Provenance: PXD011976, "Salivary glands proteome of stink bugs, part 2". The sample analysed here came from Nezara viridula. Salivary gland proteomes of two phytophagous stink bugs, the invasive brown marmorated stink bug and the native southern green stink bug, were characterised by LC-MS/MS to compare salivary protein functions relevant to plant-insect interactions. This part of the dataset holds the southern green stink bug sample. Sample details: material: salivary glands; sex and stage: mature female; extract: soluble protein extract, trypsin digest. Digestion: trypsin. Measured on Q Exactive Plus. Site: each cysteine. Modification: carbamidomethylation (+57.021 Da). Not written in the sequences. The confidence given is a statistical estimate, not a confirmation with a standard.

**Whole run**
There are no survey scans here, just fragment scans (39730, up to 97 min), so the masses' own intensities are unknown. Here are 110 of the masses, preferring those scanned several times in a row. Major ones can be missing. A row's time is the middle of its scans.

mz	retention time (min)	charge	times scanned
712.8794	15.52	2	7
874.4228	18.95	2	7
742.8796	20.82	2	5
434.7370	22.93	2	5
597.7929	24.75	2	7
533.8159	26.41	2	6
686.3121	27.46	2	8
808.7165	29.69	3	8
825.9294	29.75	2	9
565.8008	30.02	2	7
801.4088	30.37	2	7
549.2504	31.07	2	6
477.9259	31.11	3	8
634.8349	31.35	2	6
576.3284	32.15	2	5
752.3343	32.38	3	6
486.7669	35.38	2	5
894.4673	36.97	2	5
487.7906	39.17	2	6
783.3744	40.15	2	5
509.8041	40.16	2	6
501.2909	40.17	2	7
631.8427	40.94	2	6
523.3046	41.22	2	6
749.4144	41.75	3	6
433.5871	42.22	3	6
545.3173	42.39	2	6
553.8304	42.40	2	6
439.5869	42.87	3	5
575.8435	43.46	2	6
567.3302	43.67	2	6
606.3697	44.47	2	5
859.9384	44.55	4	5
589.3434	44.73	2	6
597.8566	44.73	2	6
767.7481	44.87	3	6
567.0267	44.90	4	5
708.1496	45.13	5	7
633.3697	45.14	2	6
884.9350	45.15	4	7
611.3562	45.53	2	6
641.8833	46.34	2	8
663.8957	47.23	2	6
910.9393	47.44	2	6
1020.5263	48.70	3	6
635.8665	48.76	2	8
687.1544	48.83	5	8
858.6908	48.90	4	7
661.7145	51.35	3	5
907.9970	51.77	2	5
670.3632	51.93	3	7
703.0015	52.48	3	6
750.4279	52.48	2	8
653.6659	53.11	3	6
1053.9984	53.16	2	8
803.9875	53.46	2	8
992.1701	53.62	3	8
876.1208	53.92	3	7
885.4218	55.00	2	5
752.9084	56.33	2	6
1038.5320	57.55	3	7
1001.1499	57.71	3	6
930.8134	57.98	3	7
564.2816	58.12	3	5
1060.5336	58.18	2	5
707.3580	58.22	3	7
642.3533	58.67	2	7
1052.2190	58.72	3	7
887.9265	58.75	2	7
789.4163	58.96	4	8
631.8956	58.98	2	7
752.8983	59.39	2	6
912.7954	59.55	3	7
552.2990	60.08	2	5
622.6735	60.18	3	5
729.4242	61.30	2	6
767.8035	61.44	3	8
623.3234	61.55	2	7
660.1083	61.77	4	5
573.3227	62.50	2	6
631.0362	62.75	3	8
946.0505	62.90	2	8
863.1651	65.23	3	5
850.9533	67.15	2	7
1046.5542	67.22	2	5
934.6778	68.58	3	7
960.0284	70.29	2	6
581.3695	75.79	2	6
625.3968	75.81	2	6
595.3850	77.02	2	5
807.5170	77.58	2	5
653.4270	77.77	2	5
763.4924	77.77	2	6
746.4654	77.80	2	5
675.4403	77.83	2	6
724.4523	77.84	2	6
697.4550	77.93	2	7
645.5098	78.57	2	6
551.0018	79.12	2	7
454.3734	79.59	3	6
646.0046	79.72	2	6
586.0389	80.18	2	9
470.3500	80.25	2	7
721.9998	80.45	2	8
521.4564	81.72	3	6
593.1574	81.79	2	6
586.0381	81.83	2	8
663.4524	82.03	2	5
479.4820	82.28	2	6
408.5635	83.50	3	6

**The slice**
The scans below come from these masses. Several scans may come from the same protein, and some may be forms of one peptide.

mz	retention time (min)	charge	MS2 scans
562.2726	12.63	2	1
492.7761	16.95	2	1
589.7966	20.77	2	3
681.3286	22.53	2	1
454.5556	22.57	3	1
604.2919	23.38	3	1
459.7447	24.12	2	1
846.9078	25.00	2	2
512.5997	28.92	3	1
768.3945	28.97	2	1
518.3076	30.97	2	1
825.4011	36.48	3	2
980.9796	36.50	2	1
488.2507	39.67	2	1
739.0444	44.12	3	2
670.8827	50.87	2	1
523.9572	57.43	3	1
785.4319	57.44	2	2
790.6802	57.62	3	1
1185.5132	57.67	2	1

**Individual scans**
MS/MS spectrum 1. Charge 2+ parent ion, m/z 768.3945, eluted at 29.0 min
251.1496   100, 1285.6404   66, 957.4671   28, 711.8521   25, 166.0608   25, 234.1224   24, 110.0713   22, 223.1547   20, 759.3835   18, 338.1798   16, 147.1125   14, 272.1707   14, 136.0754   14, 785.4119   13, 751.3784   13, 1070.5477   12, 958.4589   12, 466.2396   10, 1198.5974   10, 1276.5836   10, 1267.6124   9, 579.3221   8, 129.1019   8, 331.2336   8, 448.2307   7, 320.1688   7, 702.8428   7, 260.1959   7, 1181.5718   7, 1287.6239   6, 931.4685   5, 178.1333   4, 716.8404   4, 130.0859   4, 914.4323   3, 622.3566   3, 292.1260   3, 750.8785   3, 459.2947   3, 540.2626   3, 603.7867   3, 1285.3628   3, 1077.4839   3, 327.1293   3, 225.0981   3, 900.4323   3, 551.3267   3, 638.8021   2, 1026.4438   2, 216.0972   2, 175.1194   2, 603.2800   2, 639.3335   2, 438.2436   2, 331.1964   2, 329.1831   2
Proposed peptide: LHSQLGDYYQAIK
ID confidence: almost certain, 99%
Runners-up: none in contention
Protein: Eukaryotic translation initiation factor 3 subunit L (NEZAVI_LOCUS8420, A0A9P0HB90)
Ions assigned:
b2 251.1496
y11 1285.6404
y8 957.4671
y12++ 711.8521
imm(H) 110.0713
a2 223.1547
precursor-H2O++ 759.3835
b3 338.1798
y1 147.1125
imm(Y) 136.0754
y6 785.4119
b7 751.3784
y9 1070.5477
b4 466.2396
y10 1198.5974
b11 1276.5836
y11-H2O 1267.6124
b5 579.3221
y1-H2O 129.1019
y3 331.2336
b4-H2O 448.2307
b3-H2O 320.1688
y12-H2O++ 702.8428
y2 260.1959
y10-NH3 1181.5718
y1-NH3 130.0859
b8 914.4323
y5 622.3566
int. YQ 292.1260
y4 459.2947
b10++ isotope 603.7867
b9 1077.4839
int. HS 225.0981
y7 900.4323
a5 551.3267
b11++ 638.8021
int. SQ 216.0972
b10++ 603.2800
a4 438.2436
int. SQL 329.1831

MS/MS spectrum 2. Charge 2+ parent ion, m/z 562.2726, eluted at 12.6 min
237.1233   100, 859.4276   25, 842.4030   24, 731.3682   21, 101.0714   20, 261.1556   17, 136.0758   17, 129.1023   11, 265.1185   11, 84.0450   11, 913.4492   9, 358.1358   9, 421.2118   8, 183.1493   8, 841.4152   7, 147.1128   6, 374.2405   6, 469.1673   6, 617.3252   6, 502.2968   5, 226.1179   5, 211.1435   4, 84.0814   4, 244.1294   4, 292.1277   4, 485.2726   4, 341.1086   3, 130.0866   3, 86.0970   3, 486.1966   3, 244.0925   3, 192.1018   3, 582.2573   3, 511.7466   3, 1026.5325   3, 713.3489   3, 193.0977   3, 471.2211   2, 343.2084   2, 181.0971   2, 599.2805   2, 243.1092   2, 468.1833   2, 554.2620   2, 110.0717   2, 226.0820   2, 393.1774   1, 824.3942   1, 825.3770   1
Proposed peptide: TYQNDQINK
ID confidence: almost certain, 99%
Runners-up: none in contention
Protein: Eukaryotic translation initiation factor 3 subunit L (NEZAVI_LOCUS8420, A0A9P0HB90)
Ions assigned:
a2 237.1233
y7 859.4276
y7-NH3 842.4030
y6 731.3682
imm(Q) 101.0714
y2 261.1556
imm(Y) 136.0758
y1-H2O 129.1023
b2 265.1185
imm(Q-NH3) 84.0450
int. QND 358.1358
y7-H2O++ 421.2118
y7-H2O 841.4152
y1 147.1128
y3 374.2405
y5 617.3252
y4 502.2968
imm(K-NH3) 84.0814
y2-NH3 244.1294
int. YQ 292.1277
y4-NH3 485.2726
y1-NH3 130.0866
imm(L/I) 86.0970
int. QNDQ 486.1966
int. DQ 244.0925
y8++ 511.7466
int. NDQI 471.2211
int. QN 243.1092
b3 393.1774

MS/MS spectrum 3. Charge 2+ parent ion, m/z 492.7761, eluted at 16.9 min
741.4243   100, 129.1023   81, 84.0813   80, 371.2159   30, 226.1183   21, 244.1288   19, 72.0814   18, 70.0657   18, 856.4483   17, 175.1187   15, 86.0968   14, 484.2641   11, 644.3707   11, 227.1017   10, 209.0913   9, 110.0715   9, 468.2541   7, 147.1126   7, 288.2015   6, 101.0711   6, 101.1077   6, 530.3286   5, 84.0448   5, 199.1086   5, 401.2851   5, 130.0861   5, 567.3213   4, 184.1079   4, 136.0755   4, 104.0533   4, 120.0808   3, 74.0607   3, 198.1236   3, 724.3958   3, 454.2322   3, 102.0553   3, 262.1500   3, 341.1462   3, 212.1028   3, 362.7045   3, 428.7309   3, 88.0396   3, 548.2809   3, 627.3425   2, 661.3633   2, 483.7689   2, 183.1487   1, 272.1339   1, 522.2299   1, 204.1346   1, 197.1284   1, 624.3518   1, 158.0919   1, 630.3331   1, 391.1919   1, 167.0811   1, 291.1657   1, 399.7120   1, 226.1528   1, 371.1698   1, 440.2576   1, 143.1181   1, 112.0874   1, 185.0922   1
Proposed peptide: KDPNELLR
ID confidence: almost certain, 99%
Runners-up: none in contention
Protein: Eukaryotic translation initiation factor 3 subunit L (NEZAVI_LOCUS8420, A0A9P0HB90)
Ions assigned:
y6 741.4243
imm(K-NH3) 84.0813
y6++ 371.2159
b2-H2O 226.1183
b2 244.1288
imm(P) 70.0657
y7 856.4483
y1 175.1187
imm(L/I) 86.0968
precursor-NH3++ 484.2641
y5 644.3707
b2-NH3 227.1017
y2 288.2015
a1 101.1077
y4 530.3286
imm(E-H2O) 84.0448
y3 401.2851
int. PN-CO 184.1079
y6-NH3 724.3958
int. PNEL 454.2322
imm(E) 102.0553
int. PNE 341.1462
int. PN 212.1028
y6-NH3++ 362.7045
y7++ 428.7309
imm(D) 88.0396
y5-NH3 627.3425
precursor-H2O++ 483.7689
y1-NH3 158.0919
imm(R-NH3) 112.0874

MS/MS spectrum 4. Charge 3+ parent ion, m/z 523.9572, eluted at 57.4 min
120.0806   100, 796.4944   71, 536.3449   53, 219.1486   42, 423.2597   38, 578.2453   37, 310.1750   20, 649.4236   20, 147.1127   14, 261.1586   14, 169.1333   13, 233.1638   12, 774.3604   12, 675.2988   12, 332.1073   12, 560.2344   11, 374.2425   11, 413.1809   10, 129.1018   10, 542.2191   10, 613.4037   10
Proposed peptide: FVESDPVFLILYK
ID confidence: almost certain, 99%
Runners-up: none in contention
Protein: Eukaryotic translation initiation factor 3 subunit L (NEZAVI_LOCUS8420, A0A9P0HB90)
Ions assigned:
imm(F) 120.0806
y6 796.4944
y4 536.3449
a2 219.1486
y3 423.2597
b5 578.2453
y2 310.1750
y5 649.4236
y1 147.1127
int. FL 261.1586
int. FL-CO 233.1638
b7 774.3604
b6 675.2988
int. ESD 332.1073
b5-H2O 560.2344
int. FLI 374.2425
y1-H2O 129.1018

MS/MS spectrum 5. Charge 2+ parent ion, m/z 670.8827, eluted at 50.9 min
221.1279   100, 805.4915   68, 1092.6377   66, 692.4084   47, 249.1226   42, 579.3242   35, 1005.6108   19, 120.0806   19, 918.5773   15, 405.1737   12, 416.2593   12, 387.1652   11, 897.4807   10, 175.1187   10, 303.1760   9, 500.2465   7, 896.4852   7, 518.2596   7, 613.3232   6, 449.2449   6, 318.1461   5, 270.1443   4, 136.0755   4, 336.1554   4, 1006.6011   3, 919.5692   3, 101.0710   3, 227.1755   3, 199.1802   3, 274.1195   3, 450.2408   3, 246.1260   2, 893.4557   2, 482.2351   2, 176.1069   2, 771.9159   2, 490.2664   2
Proposed peptide: TFSSILLYIQR
ID confidence: almost certain, 99%
Runners-up: none in contention
Protein: Eukaryotic translation initiation factor 3 subunit L (NEZAVI_LOCUS8420, A0A9P0HB90)
Ions assigned:
a2 221.1279
y6 805.4915
y9 1092.6377
y5 692.4084
b2 249.1226
y4 579.3242
y8 1005.6108
imm(F) 120.0806
y7 918.5773
b4-H2O 405.1737
y3 416.2593
y1 175.1187
y2 303.1760
b5-H2O 518.2596
b3-H2O 318.1461
imm(Y) 136.0755
b3 336.1554
imm(Q) 101.0710
int. IL 227.1755
int. IL-CO 199.1802

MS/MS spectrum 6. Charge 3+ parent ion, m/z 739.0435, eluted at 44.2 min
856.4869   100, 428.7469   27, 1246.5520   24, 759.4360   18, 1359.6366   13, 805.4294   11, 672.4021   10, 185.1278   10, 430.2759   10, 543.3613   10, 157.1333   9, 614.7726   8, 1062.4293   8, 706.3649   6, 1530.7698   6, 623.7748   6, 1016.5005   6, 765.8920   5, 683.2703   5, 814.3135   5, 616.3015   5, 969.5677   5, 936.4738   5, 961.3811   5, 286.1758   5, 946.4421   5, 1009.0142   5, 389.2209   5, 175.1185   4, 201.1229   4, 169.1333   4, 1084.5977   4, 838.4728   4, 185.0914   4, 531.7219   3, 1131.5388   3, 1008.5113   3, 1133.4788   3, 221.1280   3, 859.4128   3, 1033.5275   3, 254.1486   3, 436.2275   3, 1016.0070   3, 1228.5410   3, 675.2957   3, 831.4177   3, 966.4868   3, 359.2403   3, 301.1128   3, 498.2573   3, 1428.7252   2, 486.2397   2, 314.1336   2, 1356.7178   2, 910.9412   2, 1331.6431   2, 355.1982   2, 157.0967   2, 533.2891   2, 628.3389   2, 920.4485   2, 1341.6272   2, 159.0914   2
Proposed peptide: LATFMSHASGQDLPSEIAALR
ID confidence: almost certain, 99%
Runners-up: none in contention
Protein: Eukaryotic translation initiation factor 3 subunit L (NEZAVI_LOCUS8420, A0A9P0HB90)
Ions assigned:
y8 856.4869
y8++ 428.7469
b12 1246.5520
y7 759.4360
b13 1359.6366
y6 672.4021
b2 185.1278
y4 430.2759
y5 543.3613
a2 157.1333
b12-H2O++ 614.7726
b12++ 623.7748
y19++ isotope 1016.5005
y9 969.5677
b3 286.1758
b9 946.4421
y1 175.1185
y10 1084.5977
y8-H2O 838.4728
int. PS 185.0914
b8 859.4128
y19++ 1016.0070
b12-H2O 1228.5410
a8 831.4177
y3 359.2403
int. GQD 301.1128
int. PSEIA 498.2573
int. PSE 314.1336
y13 1356.7178
a13 1331.6431
int. PS-CO 157.0967
b13-H2O 1341.6272

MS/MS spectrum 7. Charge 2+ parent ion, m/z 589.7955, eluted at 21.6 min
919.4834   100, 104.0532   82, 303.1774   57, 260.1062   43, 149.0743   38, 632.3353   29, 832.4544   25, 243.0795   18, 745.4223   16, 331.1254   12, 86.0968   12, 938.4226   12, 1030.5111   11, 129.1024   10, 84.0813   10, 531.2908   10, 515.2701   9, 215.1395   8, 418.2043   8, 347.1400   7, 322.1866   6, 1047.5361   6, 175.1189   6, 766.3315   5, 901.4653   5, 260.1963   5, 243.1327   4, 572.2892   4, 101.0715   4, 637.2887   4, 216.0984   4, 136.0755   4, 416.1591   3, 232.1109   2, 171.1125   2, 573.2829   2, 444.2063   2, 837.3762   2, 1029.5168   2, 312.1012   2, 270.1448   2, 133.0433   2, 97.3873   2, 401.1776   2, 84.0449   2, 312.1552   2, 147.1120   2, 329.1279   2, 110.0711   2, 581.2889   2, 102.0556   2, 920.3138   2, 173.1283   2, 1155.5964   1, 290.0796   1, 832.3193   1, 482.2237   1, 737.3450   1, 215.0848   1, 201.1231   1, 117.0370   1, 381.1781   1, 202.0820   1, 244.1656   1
Proposed peptide: MQSSLTLDQR
ID confidence: almost certain, 99%
Runners-up: none in contention
Protein: Eukaryotic translation initiation factor 3 subunit L (NEZAVI_LOCUS8420, A0A9P0HB90)
Ions assigned:
y8 919.4834
imm(M) 104.0532
y2 303.1774
b2 260.1062
y5 632.3353
y7 832.4544
b2-NH3 243.0795
y6 745.4223
imm(L/I) 86.0968
y9-NH3 1030.5111
y4 531.2908
y9-H2O++ 515.2701
int. LT 215.1395
y3 418.2043
b3 347.1400
y9 1047.5361
y1 175.1189
y8-H2O 901.4653
imm(Q) 101.0715
int. QS 216.0984
b4-H2O 416.1591
a2 232.1109
y3-NH3 401.1776
imm(Q-NH3) 84.0449
b3-H2O 329.1279
int. SL-CO 173.1283
int. SL 201.1231

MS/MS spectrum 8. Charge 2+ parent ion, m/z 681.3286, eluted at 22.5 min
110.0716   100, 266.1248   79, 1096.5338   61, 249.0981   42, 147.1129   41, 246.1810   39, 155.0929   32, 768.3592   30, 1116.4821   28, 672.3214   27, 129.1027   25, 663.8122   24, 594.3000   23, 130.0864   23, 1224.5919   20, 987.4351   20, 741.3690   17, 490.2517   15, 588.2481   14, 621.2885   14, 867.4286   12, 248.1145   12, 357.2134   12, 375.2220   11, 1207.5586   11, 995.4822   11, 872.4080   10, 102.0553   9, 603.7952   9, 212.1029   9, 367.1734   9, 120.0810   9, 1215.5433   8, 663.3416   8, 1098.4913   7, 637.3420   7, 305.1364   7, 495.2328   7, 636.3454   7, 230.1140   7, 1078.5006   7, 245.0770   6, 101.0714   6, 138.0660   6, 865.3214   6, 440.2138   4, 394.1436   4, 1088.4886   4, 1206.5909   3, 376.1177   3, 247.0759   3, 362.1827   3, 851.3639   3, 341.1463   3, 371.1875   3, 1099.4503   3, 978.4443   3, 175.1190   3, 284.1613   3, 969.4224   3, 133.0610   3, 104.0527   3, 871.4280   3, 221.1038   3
Proposed peptide: HQTQVFMDEVK
ID confidence: almost certain, 99%
Runners-up: none in contention
Protein: Eukaryotic translation initiation factor 3 subunit L (NEZAVI_LOCUS8420, A0A9P0HB90)
Ions assigned:
imm(H) 110.0716
b2 266.1248
y9 1096.5338
b2-NH3 249.0981
y1 147.1129
y2 246.1810
y6 768.3592
b9 1116.4821
precursor-H2O++ 672.3214
y1-H2O 129.1027
b5 594.3000
y1-NH3 130.0864
y10 1224.5919
b8 987.4351
b6 741.3690
y4 490.2517
y5 621.2885
y7 867.4286
b2-H2O 248.1145
y3-H2O 357.2134
y3 375.2220
y10-NH3 1207.5586
y8 995.4822
b7 872.4080
imm(E) 102.0553
y10-H2O++ 603.7952
int. QT-H2O 212.1029
b3 367.1734
imm(F) 120.0810
b10 1215.5433
b4 495.2328
int. QT 230.1140
int. DE 245.0770
imm(Q) 101.0714
int. FMD 394.1436
a9 1088.4886
y10-H2O 1206.5909
int. MDE 376.1177
int. MD 247.0759
b6-H2O++ 362.1827
b6++ 371.1875
b9-NH3 1099.4503
b8-H2O 969.4224
imm(M) 104.0527

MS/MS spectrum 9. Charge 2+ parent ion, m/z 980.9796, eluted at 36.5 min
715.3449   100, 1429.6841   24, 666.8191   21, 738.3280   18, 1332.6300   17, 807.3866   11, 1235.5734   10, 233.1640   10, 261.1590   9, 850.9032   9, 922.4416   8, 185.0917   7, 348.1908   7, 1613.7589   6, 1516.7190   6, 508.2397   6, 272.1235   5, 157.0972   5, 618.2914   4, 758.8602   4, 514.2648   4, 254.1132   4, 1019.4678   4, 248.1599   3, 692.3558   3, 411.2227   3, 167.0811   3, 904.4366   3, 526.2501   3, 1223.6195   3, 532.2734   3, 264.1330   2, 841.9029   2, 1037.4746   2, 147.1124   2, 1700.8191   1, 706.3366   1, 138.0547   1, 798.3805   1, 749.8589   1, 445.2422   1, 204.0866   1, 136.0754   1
Proposed peptide: FLSPSPPPTDALPDDYTK
ID confidence: almost certain, 99%
Runners-up: none in contention
Protein: Eukaryotic translation initiation factor 3 subunit L (NEZAVI_LOCUS8420, A0A9P0HB90)
Ions assigned:
y13++ 715.3449
y13 1429.6841
y12++ 666.8191
y6 738.3280
y12 1332.6300
y15++ 807.3866
y11 1235.5734
a2 233.1640
b2 261.1590
y16++ 850.9032
y8 922.4416
int. SP 185.0917
b3 348.1908
y15 1613.7589
y14 1516.7190
y4-H2O 508.2397
int. SPS 272.1235
int. SP-CO 157.0972
y11++ 618.2914
y14++ 758.8602
b5-H2O 514.2648
int. SPS-H2O 254.1132
y9-H2O 1019.4678
y2 248.1599
y3 411.2227
int. SP-H2O 167.0811
y8-H2O 904.4366
y4 526.2501
b12 1223.6195
b5 532.2734
y16-H2O++ 841.9029
y9 1037.4746
y1 147.1124
y13-H2O++ 706.3366
y15-H2O++ 798.3805
y14-H2O++ 749.8589
b4 445.2422
imm(Y) 136.0754

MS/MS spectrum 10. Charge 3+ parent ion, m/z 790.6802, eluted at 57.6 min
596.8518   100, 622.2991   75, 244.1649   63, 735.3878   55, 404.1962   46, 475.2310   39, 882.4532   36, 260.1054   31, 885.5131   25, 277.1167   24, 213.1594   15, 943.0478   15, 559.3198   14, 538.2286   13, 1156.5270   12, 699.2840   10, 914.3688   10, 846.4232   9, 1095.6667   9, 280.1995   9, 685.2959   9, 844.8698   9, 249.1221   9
Proposed peptide: MQYGDLTEFENCFLFACPK
ID confidence: highly likely, 90%
Runners-up: none in contention
Protein: Eukaryotic translation initiation factor 3 subunit L (NEZAVI_LOCUS8420, A0A9P0HB90)
Ions assigned:
y5 622.2991
y2 244.1649
y6 735.3878
y3 404.1962
y4 475.2310
y7 882.4532
b2 260.1054
int. EF 277.1167
y9 1156.5270
int. EF-CO 249.1221

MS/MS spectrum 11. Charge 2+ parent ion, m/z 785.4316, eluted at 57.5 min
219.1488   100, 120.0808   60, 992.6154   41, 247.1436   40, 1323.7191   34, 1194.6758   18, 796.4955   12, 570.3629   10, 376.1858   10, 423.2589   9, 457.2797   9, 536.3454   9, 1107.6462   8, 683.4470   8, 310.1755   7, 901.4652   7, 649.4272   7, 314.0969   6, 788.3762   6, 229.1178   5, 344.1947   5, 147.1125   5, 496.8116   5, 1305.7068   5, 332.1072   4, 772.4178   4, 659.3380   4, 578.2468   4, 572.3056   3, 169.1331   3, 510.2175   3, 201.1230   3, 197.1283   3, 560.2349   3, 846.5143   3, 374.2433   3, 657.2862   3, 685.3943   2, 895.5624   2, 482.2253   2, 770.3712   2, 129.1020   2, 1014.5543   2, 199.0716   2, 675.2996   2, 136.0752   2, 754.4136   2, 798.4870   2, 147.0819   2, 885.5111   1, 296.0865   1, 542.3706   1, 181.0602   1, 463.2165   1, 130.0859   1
The same neutral mass as scan 4, at another charge and at about the same time. Recurring here: that scan's b5, b6, y1, y2, y3, y4, y5 and y6.
Proposed peptide: FVESDPVFLILYK
ID confidence: almost certain, 99%
Runners-up: none in contention
Protein: Eukaryotic translation initiation factor 3 subunit L (NEZAVI_LOCUS8420, A0A9P0HB90)
Ions assigned:
a2 219.1488
imm(F) 120.0808
y8 992.6154
b2 247.1436
y11 1323.7191
y10 1194.6758
y6 796.4955
int. PVFLI 570.3629
b3 376.1858
y3 423.2589
int. PVFL 457.2797
y4 536.3454
y9 1107.6462
int. PVFLIL 683.4470
y2 310.1755
y5 649.4272
int. ESD-H2O 314.0969
int. VE 229.1178
int. PVF 344.1947
y1 147.1125
y8++ 496.8116
y11-H2O 1305.7068
int. ESD 332.1072
b5 578.2468
int. PV-CO 169.1331
int. VE-CO 201.1230
int. PV 197.1283
b5-H2O 560.2349
int. FLI 374.2433
b6-H2O 657.2862
y7 895.5624
y1-H2O 129.1020
b6 675.2996
imm(Y) 136.0752
b4 463.2165
y1-NH3 130.0859

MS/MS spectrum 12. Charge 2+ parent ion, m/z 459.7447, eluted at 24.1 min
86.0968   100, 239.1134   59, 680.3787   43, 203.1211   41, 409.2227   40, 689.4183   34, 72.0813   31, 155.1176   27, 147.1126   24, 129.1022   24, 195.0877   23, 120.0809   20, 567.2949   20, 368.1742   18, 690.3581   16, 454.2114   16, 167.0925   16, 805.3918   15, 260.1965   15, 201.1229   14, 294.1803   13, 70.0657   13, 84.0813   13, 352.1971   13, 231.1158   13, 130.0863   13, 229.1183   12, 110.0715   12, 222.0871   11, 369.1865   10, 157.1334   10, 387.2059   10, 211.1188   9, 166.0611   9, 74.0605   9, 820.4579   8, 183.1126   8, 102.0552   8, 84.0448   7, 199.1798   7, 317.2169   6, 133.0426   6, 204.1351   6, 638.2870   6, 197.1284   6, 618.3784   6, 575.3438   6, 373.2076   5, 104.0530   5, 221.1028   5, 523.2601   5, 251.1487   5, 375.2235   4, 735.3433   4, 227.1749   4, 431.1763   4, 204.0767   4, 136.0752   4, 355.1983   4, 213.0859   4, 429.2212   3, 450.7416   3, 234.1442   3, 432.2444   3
Proposed peptide: THLLCFK
ID confidence: highly likely, 95%
Runners-up: none in contention
Protein: Eukaryotic translation initiation factor 3 subunit L (NEZAVI_LOCUS8420, A0A9P0HB90)
Ions assigned:
imm(L/I) 86.0968
b2 239.1134
y5 680.3787
y6++ 409.2227
y1 147.1126
y1-H2O 129.1022
imm(F) 120.0809
y4 567.2949
y3 454.2114
y2 294.1803
imm(K-NH3) 84.0813
b3 352.1971
y1-NH3 130.0863
imm(H) 110.0715
int. LLC 387.2059
a2 211.1188
a1 74.0605
int. LL-CO 199.1798
imm(C(cam)) 133.0426
b2-H2O 221.1028
int. HL 251.1487
int. LL 227.1749
precursor-H2O++ 450.7416

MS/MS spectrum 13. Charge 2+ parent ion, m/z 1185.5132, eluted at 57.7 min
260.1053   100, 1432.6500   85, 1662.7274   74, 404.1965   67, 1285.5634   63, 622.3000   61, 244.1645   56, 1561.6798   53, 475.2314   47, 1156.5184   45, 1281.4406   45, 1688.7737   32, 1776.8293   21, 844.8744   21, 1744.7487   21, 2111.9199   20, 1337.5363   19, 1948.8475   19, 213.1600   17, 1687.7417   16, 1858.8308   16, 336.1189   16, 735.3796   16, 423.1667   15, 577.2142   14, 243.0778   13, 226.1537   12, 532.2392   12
Same neutral mass as scan 10, at another charge and at about the same time. Shared peaks include that scan's b2, y2, y3, y4, y5, y6 and y9.
Proposed peptide: MQYGDLTEFENCFLFACPK
ID confidence: almost certain, 99%
Runners-up: none in contention
Protein: Eukaryotic translation initiation factor 3 subunit L (NEZAVI_LOCUS8420, A0A9P0HB90)
Ions assigned:
b2 260.1053
y11 1432.6500
y13 1662.7274
y3 404.1965
y10 1285.5634
y5 622.3000
y2 244.1645
y12 1561.6798
y4 475.2314
y9 1156.5184
b16-H2O 1948.8475
int. YGD 336.1189
y6 735.3796
b3 423.1667
b5-H2O 577.2142
b2-NH3 243.0778
y2-H2O 226.1537

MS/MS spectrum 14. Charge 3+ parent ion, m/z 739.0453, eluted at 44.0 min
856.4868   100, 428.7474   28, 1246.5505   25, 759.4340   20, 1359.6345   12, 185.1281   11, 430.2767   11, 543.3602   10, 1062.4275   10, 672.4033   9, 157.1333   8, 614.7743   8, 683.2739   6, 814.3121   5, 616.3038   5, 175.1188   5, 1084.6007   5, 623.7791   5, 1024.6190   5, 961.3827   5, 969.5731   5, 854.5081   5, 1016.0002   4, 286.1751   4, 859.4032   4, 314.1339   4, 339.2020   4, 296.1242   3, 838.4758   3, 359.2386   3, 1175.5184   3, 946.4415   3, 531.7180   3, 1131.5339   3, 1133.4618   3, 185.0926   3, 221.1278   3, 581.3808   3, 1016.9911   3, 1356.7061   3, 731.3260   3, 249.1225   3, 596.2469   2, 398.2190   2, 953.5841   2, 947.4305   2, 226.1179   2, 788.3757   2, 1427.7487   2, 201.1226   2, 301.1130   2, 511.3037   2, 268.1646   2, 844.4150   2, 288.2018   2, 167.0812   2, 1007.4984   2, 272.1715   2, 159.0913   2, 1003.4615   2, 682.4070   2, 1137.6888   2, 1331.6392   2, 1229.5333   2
Same precursor as scan 6 and at about the same time. The peaks in common include that scan's y6, y7, y8, y8++, y9, y10, y13 and y19++.
Proposed peptide: LATFMSHASGQDLPSEIAALR
ID confidence: almost certain, 99%
Runners-up: none in contention
Protein: Eukaryotic translation initiation factor 3 subunit L (NEZAVI_LOCUS8420, A0A9P0HB90)
Ions assigned:
y8 856.4868
y8++ 428.7474
b12 1246.5505
y7 759.4340
b13 1359.6345
b2 185.1281
y4 430.2767
y5 543.3602
y6 672.4033
a2 157.1333
b12-H2O++ 614.7743
y1 175.1188
y10 1084.6007
b12++ 623.7791
y9 969.5731
y19++ 1016.0002
b3 286.1751
int. PSE 314.1339
int. PSE-H2O 296.1242
y8-H2O 838.4758
y3 359.2386
b9 946.4415
b11 1131.5339
int. PS 185.0926
int. TF-CO 221.1278
y13 1356.7061
int. TF 249.1225
b7 788.3757
y14 1427.7487
int. GQD 301.1130
b3-H2O 268.1646
y2 288.2018
int. PS-H2O 167.0812
b10 1003.4615
a13 1331.6392
b12-NH3 1229.5333

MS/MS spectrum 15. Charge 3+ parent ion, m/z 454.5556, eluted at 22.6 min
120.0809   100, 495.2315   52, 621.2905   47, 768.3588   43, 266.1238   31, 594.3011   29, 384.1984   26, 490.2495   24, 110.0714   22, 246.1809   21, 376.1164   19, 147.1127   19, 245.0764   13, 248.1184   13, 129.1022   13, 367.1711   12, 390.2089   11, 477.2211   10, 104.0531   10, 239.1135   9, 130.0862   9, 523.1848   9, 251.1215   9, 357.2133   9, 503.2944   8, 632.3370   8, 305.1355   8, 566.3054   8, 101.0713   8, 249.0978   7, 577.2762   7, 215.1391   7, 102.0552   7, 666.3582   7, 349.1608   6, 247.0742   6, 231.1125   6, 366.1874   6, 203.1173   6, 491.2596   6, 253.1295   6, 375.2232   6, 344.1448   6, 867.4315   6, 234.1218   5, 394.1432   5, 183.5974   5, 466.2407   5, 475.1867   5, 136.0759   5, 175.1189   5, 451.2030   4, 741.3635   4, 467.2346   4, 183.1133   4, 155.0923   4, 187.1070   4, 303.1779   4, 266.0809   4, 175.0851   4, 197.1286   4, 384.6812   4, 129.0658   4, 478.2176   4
Same neutral mass as scan 8, at another charge and at about the same time. Shared peaks include that scan's b6, y1, y2, y3, y4, y5, y6 and y7.
Proposed peptide: HQTQVFMDEVK
ID confidence: almost certain, 99%
Runners-up: none in contention
Protein: Eukaryotic translation initiation factor 3 subunit L (NEZAVI_LOCUS8420, A0A9P0HB90)
Ions assigned:
imm(F) 120.0809
b4 495.2315
y5 621.2905
y6 768.3588
b2 266.1238
b5 594.3011
y4 490.2495
imm(H) 110.0714
y2 246.1809
int. MDE 376.1164
y1 147.1127
int. DE 245.0764
b4++ 248.1184
y1-H2O 129.1022
b3 367.1711
b4-H2O 477.2211
imm(M) 104.0531
b4-H2O++ 239.1135
y1-NH3 130.0862
int. FMDE 523.1848
y3-H2O 357.2133
a5 566.3054
imm(Q) 101.0713
b2-NH3 249.0978
b5-NH3 577.2762
imm(E) 102.0552
b3-H2O 349.1608
int. MD 247.0742
y3 375.2232
int. DEV 344.1448
y7 867.4315
int. FMD 394.1432
int. MDEV 475.1867
b6 741.3635
a4 467.2346
b3-H2O++ 175.0851
y6++ 384.6812

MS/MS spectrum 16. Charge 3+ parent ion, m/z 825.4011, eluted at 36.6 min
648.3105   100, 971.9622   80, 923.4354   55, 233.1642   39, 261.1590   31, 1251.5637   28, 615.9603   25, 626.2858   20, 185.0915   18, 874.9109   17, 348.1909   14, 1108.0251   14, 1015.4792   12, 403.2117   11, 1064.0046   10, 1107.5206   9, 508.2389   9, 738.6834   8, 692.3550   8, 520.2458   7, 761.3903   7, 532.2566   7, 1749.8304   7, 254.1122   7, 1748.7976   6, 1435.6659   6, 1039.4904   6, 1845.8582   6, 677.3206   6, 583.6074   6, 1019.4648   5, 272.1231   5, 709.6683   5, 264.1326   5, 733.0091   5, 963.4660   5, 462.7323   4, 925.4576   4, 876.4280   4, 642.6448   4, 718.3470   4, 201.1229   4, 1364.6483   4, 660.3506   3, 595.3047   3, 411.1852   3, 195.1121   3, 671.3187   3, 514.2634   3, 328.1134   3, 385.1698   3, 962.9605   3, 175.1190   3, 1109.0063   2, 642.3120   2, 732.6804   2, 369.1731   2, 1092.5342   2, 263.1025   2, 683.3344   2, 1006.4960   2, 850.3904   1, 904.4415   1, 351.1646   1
Against scan 9, the neutral mass is about 513.24 Da heavier. The peaks in common include scan 9's b2 and b3. Shifted by that mass, divided by the ion's charge: scan 9's y1 to 660.3506 (y5 here), y2 to 761.3903 (y6 here), y6 to 1251.5637 (y10 here), y11 to 1748.7976 (y15 here), y11++ to 874.9109 (y15++ here).
Proposed peptide: FLSPSPPPTDALPDDYTKEPMR
ID confidence: almost certain, 99%
Runners-up: none in contention
Protein: Eukaryotic translation initiation factor 3 subunit L (NEZAVI_LOCUS8420, A0A9P0HB90)
Ions assigned:
y16++ 923.4354
a2 233.1642
b2 261.1590
y10 1251.5637
y10++ 626.2858
int. SP 185.0915
y15++ 874.9109
b3 348.1909
y20++ isotope 1108.0251
y18++ 1015.4792
y3 403.2117
y19++ 1064.0046
y20++ 1107.5206
int. DYTK 508.2389
y20+++ 738.6834
y8++ 520.2458
y6 761.3903
y4 532.2566
int. SPS-H2O 254.1122
y15 1748.7976
y16 1845.8582
int. SPS 272.1231
y19+++ 709.6683
b18-NH3++ 963.4660
y7++ 462.7323
y12++ 718.3470
int. LS 201.1229
y11 1364.6483
y5 660.3506
int. PPTDAL 595.3047
int. PPTD 411.1852
int. PP 195.1121
b5-H2O 514.2634
int. PDD 328.1134
int. PTDA 385.1698
b18-H2O++ 962.9605
y1 175.1190
int. SPSP 369.1731
b11-H2O 1092.5342

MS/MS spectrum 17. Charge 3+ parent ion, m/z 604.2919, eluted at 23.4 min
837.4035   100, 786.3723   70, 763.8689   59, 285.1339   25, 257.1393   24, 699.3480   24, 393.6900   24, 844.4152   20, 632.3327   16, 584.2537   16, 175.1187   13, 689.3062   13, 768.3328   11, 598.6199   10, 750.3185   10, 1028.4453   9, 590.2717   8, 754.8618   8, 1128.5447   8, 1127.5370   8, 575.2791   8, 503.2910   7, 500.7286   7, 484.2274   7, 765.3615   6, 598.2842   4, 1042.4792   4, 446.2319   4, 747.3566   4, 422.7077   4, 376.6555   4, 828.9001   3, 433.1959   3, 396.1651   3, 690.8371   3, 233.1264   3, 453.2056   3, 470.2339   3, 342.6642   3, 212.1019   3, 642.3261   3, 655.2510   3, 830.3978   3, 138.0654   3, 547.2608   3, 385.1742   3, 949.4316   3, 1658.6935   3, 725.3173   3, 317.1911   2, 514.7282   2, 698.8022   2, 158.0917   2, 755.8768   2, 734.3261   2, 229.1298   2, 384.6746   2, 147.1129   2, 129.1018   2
Proposed peptide: HFENRPWPDESAVAR
ID confidence: almost certain, 99%
Runners-up: none in contention
Protein: Eukaryotic translation initiation factor 3 subunit L (NEZAVI_LOCUS8420, A0A9P0HB90)
Ions assigned:
y14++ 837.4035
y13++ 763.8689
b2 285.1339
a2 257.1393
y12++ 699.3480
y8 844.4152
y6 632.3327
y1 175.1187
b11-H2O++ 689.3062
precursor-NH3+++ 598.6199
b9++ 590.2717
y13-H2O++ 754.8618
y10 isotope 1128.5447
y10 1127.5370
y5 503.2910
b7++ 484.2274
precursor-H2O+++ 598.2842
y7 747.3566
y8++ 422.7077
y14-NH3++ 828.9001
b3-H2O 396.1651
y12-NH3++ 690.8371
b5++ 342.6642
y11++ 642.3261
int. FENR 547.2608
b7-H2O 949.4316
b12-NH3++ 725.3173
y1-NH3 158.0917
y2-NH3 229.1298
Probably co-isolated: LSDHMPSPYPNEEAAR, 3+, precursor 605.28. Ions: y3 317.1911, y4 446.2319, b4 453.2056, y5 575.2791, b7 768.3328, y7 786.3723, b9 1028.4453

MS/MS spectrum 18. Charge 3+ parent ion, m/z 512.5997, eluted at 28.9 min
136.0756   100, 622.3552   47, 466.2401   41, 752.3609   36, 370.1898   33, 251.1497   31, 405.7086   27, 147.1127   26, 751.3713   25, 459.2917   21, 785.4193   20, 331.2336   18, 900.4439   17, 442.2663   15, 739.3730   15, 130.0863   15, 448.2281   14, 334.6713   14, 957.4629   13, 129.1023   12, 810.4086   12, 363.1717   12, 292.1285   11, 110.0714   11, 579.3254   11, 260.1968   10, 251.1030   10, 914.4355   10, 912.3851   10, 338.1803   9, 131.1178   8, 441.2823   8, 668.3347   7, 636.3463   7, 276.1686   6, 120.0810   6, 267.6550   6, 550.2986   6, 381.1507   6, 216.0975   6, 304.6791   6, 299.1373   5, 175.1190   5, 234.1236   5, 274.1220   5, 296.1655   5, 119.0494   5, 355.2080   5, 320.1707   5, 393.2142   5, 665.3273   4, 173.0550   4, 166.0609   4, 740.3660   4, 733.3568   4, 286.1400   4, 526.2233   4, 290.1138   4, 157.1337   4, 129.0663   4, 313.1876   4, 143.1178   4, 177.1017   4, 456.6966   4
The same neutral mass as scan 1, in a different charge state and at about the same time. Shared peaks include scan 1's y1, y2, y3, y4, y5, y6, y7 and y8.
Proposed peptide: LHSQLGDYYQAIK
ID confidence: almost certain, 99%
Runners-up: none in contention
Protein: Eukaryotic translation initiation factor 3 subunit L (NEZAVI_LOCUS8420, A0A9P0HB90)
Ions assigned:
imm(Y) 136.0756
y5 622.3552
b4 466.2401
b2 251.1497
y1 147.1127
b7 751.3713
y4 459.2917
y6 785.4193
y3 331.2336
y7 900.4439
y4-NH3 442.2663
y1-NH3 130.0863
b4-H2O 448.2281
y8 957.4629
y1-H2O 129.1023
int. YQ 292.1285
imm(H) 110.0714
b5 579.3254
y2 260.1968
b8 914.4355
b3 338.1803
y4-H2O 441.2823
b6 636.3463
int. SQ 216.0975
b3-H2O 320.1707
y6++ 393.2142
int. GD 173.0550
b7-H2O 733.3568
int. LGD 286.1400
int. QAI 313.1876

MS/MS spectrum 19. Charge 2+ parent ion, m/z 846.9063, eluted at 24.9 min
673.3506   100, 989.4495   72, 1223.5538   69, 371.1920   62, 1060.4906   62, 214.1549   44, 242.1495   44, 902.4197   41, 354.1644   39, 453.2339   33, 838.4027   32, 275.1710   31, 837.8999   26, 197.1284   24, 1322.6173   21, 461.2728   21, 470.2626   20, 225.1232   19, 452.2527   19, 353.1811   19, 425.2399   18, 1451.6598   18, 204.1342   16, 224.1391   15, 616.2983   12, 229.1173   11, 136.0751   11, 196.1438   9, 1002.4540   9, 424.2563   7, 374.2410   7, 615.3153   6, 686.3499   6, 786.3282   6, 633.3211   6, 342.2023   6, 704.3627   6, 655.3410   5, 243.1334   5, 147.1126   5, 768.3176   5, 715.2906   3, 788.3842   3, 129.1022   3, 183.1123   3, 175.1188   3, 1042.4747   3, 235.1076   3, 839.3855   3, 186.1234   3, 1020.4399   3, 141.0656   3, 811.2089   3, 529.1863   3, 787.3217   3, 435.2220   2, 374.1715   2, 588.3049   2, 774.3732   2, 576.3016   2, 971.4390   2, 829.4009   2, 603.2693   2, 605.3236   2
Proposed peptide: QLEVYASGGDPDSVAGK
ID confidence: almost certain, 99%
Runners-up: none in contention
Protein: Eukaryotic translation initiation factor 3 subunit L (NEZAVI_LOCUS8420, A0A9P0HB90)
Ions assigned:
y7 673.3506
y11 989.4495
y13 1223.5538
b3 371.1920
y12 1060.4906
a2 214.1549
b2 242.1495
y10 902.4197
b3-NH3 354.1644
b4-NH3 453.2339
precursor-NH3++ 838.4027
y3 275.1710
precursor-H2O++ 837.8999
y14 1322.6173
y5 461.2728
b4 470.2626
b2-NH3 225.1232
b4-H2O 452.2527
b3-H2O 353.1811
y15 1451.6598
y2 204.1342
b2-H2O 224.1391
b5-NH3 616.2983
int. EV 229.1173
imm(Y) 136.0751
b10-H2O 1002.4540
y4 374.2410
b5-H2O 615.3153
b6-H2O 686.3499
b5 633.3211
int. LEV 342.2023
b6 704.3627
y7-H2O 655.3410
int. LE 243.1334
y1 147.1126
y8 788.3842
y1-H2O 129.1022
y12-H2O 1042.4747
int. YA 235.1076
y2-H2O 186.1234
b7-NH3 774.3732
y6 576.3016
y11-H2O 971.4390
y13-H2O++ 603.2693

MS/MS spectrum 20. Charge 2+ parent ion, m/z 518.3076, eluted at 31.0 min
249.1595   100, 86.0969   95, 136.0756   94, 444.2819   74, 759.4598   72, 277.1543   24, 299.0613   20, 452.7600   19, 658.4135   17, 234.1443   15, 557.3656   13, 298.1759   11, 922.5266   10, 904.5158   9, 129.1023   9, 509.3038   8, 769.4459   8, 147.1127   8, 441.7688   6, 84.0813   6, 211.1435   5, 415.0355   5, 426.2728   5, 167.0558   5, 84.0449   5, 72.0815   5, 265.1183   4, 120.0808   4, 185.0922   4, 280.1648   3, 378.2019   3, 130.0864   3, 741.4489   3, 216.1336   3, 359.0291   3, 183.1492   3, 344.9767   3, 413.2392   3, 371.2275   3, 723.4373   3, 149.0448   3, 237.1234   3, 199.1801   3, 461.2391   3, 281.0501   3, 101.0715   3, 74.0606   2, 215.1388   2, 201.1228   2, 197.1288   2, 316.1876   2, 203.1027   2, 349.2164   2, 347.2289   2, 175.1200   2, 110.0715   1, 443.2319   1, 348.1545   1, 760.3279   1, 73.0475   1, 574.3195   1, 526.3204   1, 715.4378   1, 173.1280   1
Proposed peptide: LYTTLPLSK
ID confidence: almost certain, 99%
Runners-up: none in contention
Protein: Eukaryotic translation initiation factor 3 subunit L (NEZAVI_LOCUS8420, A0A9P0HB90)
Ions assigned:
a2 249.1595
imm(L/I) 86.0969
imm(Y) 136.0756
y4 444.2819
y7 759.4598
b2 277.1543
y8-H2O++ 452.7600
y6 658.4135
y2 234.1443
y5 557.3656
int. PLS 298.1759
y8 922.5266
y8-H2O 904.5158
y1-H2O 129.1023
precursor-H2O++ 509.3038
y1 147.1127
imm(K-NH3) 84.0813
int. LP 211.1435
y4-H2O 426.2728
int. YT 265.1183
int. TT-H2O 185.0922
int. PLS-H2O 280.1648
b3 378.2019
y1-NH3 130.0864
y7-H2O 741.4489
y2-H2O 216.1336
int. LP-CO 183.1492
int. TTLP 413.2392
y7-H2O++ 371.2275
int. YT-CO 237.1234
b4-H2O 461.2391
imm(T) 74.0606
int. TL 215.1388
int. LS 201.1228
int. TL-H2O 197.1288
int. TTL 316.1876
int. TT 203.1027
y3 347.2289
b5-H2O 574.3195
int. LS-CO 173.1280

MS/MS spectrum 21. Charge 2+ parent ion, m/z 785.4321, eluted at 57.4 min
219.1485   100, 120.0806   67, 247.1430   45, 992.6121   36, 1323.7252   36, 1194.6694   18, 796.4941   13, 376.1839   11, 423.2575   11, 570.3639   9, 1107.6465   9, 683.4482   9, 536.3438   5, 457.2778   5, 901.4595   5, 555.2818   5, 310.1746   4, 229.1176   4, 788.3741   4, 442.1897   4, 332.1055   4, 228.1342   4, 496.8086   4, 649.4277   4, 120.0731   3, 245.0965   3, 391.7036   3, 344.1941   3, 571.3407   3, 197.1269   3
The same neutral mass as scan 4, at another charge and at about the same time. Recurring here: that scan's y2, y3, y4, y5 and y6.
Proposed peptide: FVESDPVFLILYK
ID confidence: almost certain, 99%
Runners-up: none in contention
Protein: Eukaryotic translation initiation factor 3 subunit L (NEZAVI_LOCUS8420, A0A9P0HB90)
Ions assigned:
a2 219.1485
imm(F) 120.0806
b2 247.1430
y8 992.6121
y11 1323.7252
y10 1194.6694
y6 796.4941
b3 376.1839
y3 423.2575
int. PVFLI 570.3639
y9 1107.6465
int. PVFLIL 683.4482
y4 536.3438
int. PVFL 457.2778
y2 310.1746
int. VE 229.1176
int. ESD 332.1055
y8++ 496.8086
y5 649.4277
int. PVF 344.1941
int. PV 197.1269

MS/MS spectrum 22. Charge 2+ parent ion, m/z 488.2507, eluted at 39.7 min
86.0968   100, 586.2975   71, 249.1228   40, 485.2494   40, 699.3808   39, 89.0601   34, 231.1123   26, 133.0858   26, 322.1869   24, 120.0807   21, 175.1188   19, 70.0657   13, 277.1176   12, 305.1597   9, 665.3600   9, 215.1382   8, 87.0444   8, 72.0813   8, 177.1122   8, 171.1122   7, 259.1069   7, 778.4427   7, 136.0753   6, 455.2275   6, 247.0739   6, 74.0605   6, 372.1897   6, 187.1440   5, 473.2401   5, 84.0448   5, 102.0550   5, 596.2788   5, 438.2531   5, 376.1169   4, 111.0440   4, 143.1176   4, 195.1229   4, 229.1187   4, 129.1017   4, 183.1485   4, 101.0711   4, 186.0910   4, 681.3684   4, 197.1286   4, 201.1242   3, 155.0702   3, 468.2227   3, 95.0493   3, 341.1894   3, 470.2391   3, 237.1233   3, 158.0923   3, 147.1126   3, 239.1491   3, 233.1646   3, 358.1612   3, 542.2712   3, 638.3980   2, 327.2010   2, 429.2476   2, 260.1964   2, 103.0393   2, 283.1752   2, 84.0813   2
Proposed peptide: EFLTYFR
ID confidence: almost certain, 99%
Runners-up: none in contention
Protein: Eukaryotic translation initiation factor 3 subunit L (NEZAVI_LOCUS8420, A0A9P0HB90)
Ions assigned:
imm(L/I) 86.0968
y4 586.2975
a2 249.1228
y3 485.2494
y5 699.3808
y2 322.1869
imm(F) 120.0807
y1 175.1188
b2 277.1176
y2-NH3 305.1597
int. LT 215.1382
b2-H2O 259.1069
imm(Y) 136.0753
imm(T) 74.0605
b3-H2O 372.1897
int. LT-CO 187.1440
b4-H2O 473.2401
imm(E-H2O) 84.0448
a1 102.0550
y5-H2O 681.3684
int. LT-H2O 197.1286
y3-NH3 468.2227
y5-H2O++ 341.1894
y1-NH3 158.0923

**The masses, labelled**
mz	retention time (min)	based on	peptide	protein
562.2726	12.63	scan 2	TYQNDQINK	Eukaryotic translation initiation factor 3 subunit L (A0A9P0HB90)
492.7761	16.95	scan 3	KDPNELLR	Eukaryotic translation initiation factor 3 subunit L (A0A9P0HB90)
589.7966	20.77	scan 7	MQSSLTLDQR	Eukaryotic translation initiation factor 3 subunit L (A0A9P0HB90)
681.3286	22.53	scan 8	HQTQVFMDEVK	Eukaryotic translation initiation factor 3 subunit L (A0A9P0HB90)
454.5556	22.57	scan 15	HQTQVFMDEVK	Eukaryotic translation initiation factor 3 subunit L (A0A9P0HB90)
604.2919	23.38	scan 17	HFENRPWPDESAVAR	Eukaryotic translation initiation factor 3 subunit L (A0A9P0HB90)
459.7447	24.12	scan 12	THLLCFK	Eukaryotic translation initiation factor 3 subunit L (A0A9P0HB90)
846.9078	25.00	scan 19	QLEVYASGGDPDSVAGK	Eukaryotic translation initiation factor 3 subunit L (A0A9P0HB90)
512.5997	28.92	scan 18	LHSQLGDYYQAIK	Eukaryotic translation initiation factor 3 subunit L (A0A9P0HB90)
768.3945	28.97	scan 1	LHSQLGDYYQAIK	Eukaryotic translation initiation factor 3 subunit L (A0A9P0HB90)
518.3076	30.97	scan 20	LYTTLPLSK	Eukaryotic translation initiation factor 3 subunit L (A0A9P0HB90)
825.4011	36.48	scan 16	FLSPSPPPTDALPDDYTKEPMR	Eukaryotic translation initiation factor 3 subunit L (A0A9P0HB90)
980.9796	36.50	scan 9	FLSPSPPPTDALPDDYTK	Eukaryotic translation initiation factor 3 subunit L (A0A9P0HB90)
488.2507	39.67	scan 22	EFLTYFR	Eukaryotic translation initiation factor 3 subunit L (A0A9P0HB90)
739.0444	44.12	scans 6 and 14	LATFMSHASGQDLPSEIAALR	Eukaryotic translation initiation factor 3 subunit L (A0A9P0HB90)
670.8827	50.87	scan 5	TFSSILLYIQR	Eukaryotic translation initiation factor 3 subunit L (A0A9P0HB90)
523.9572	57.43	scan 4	FVESDPVFLILYK	Eukaryotic translation initiation factor 3 subunit L (A0A9P0HB90)
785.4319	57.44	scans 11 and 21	FVESDPVFLILYK	Eukaryotic translation initiation factor 3 subunit L (A0A9P0HB90)
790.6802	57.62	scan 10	MQYGDLTEFENCFLFACPK	Eukaryotic translation initiation factor 3 subunit L (A0A9P0HB90)
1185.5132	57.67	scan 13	MQYGDLTEFENCFLFACPK	Eukaryotic translation initiation factor 3 subunit L (A0A9P0HB90)

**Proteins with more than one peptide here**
- Scans 1, 2, 3, 4, 5, 6, 7, 8, 9, 10, 11, 12, 13, 14, 15, 16, 17, 18, 19, 20, 21 and 22: 16 peptides of Eukaryotic translation initiation factor 3 subunit L (NEZAVI_LOCUS8420, A0A9P0HB90). These scans cover residues 43-49, 75-102, 113-122, 176-183, 212-228, 249-261, 304-314, 323-331, 371-422 and 436-472 of its 540 residues.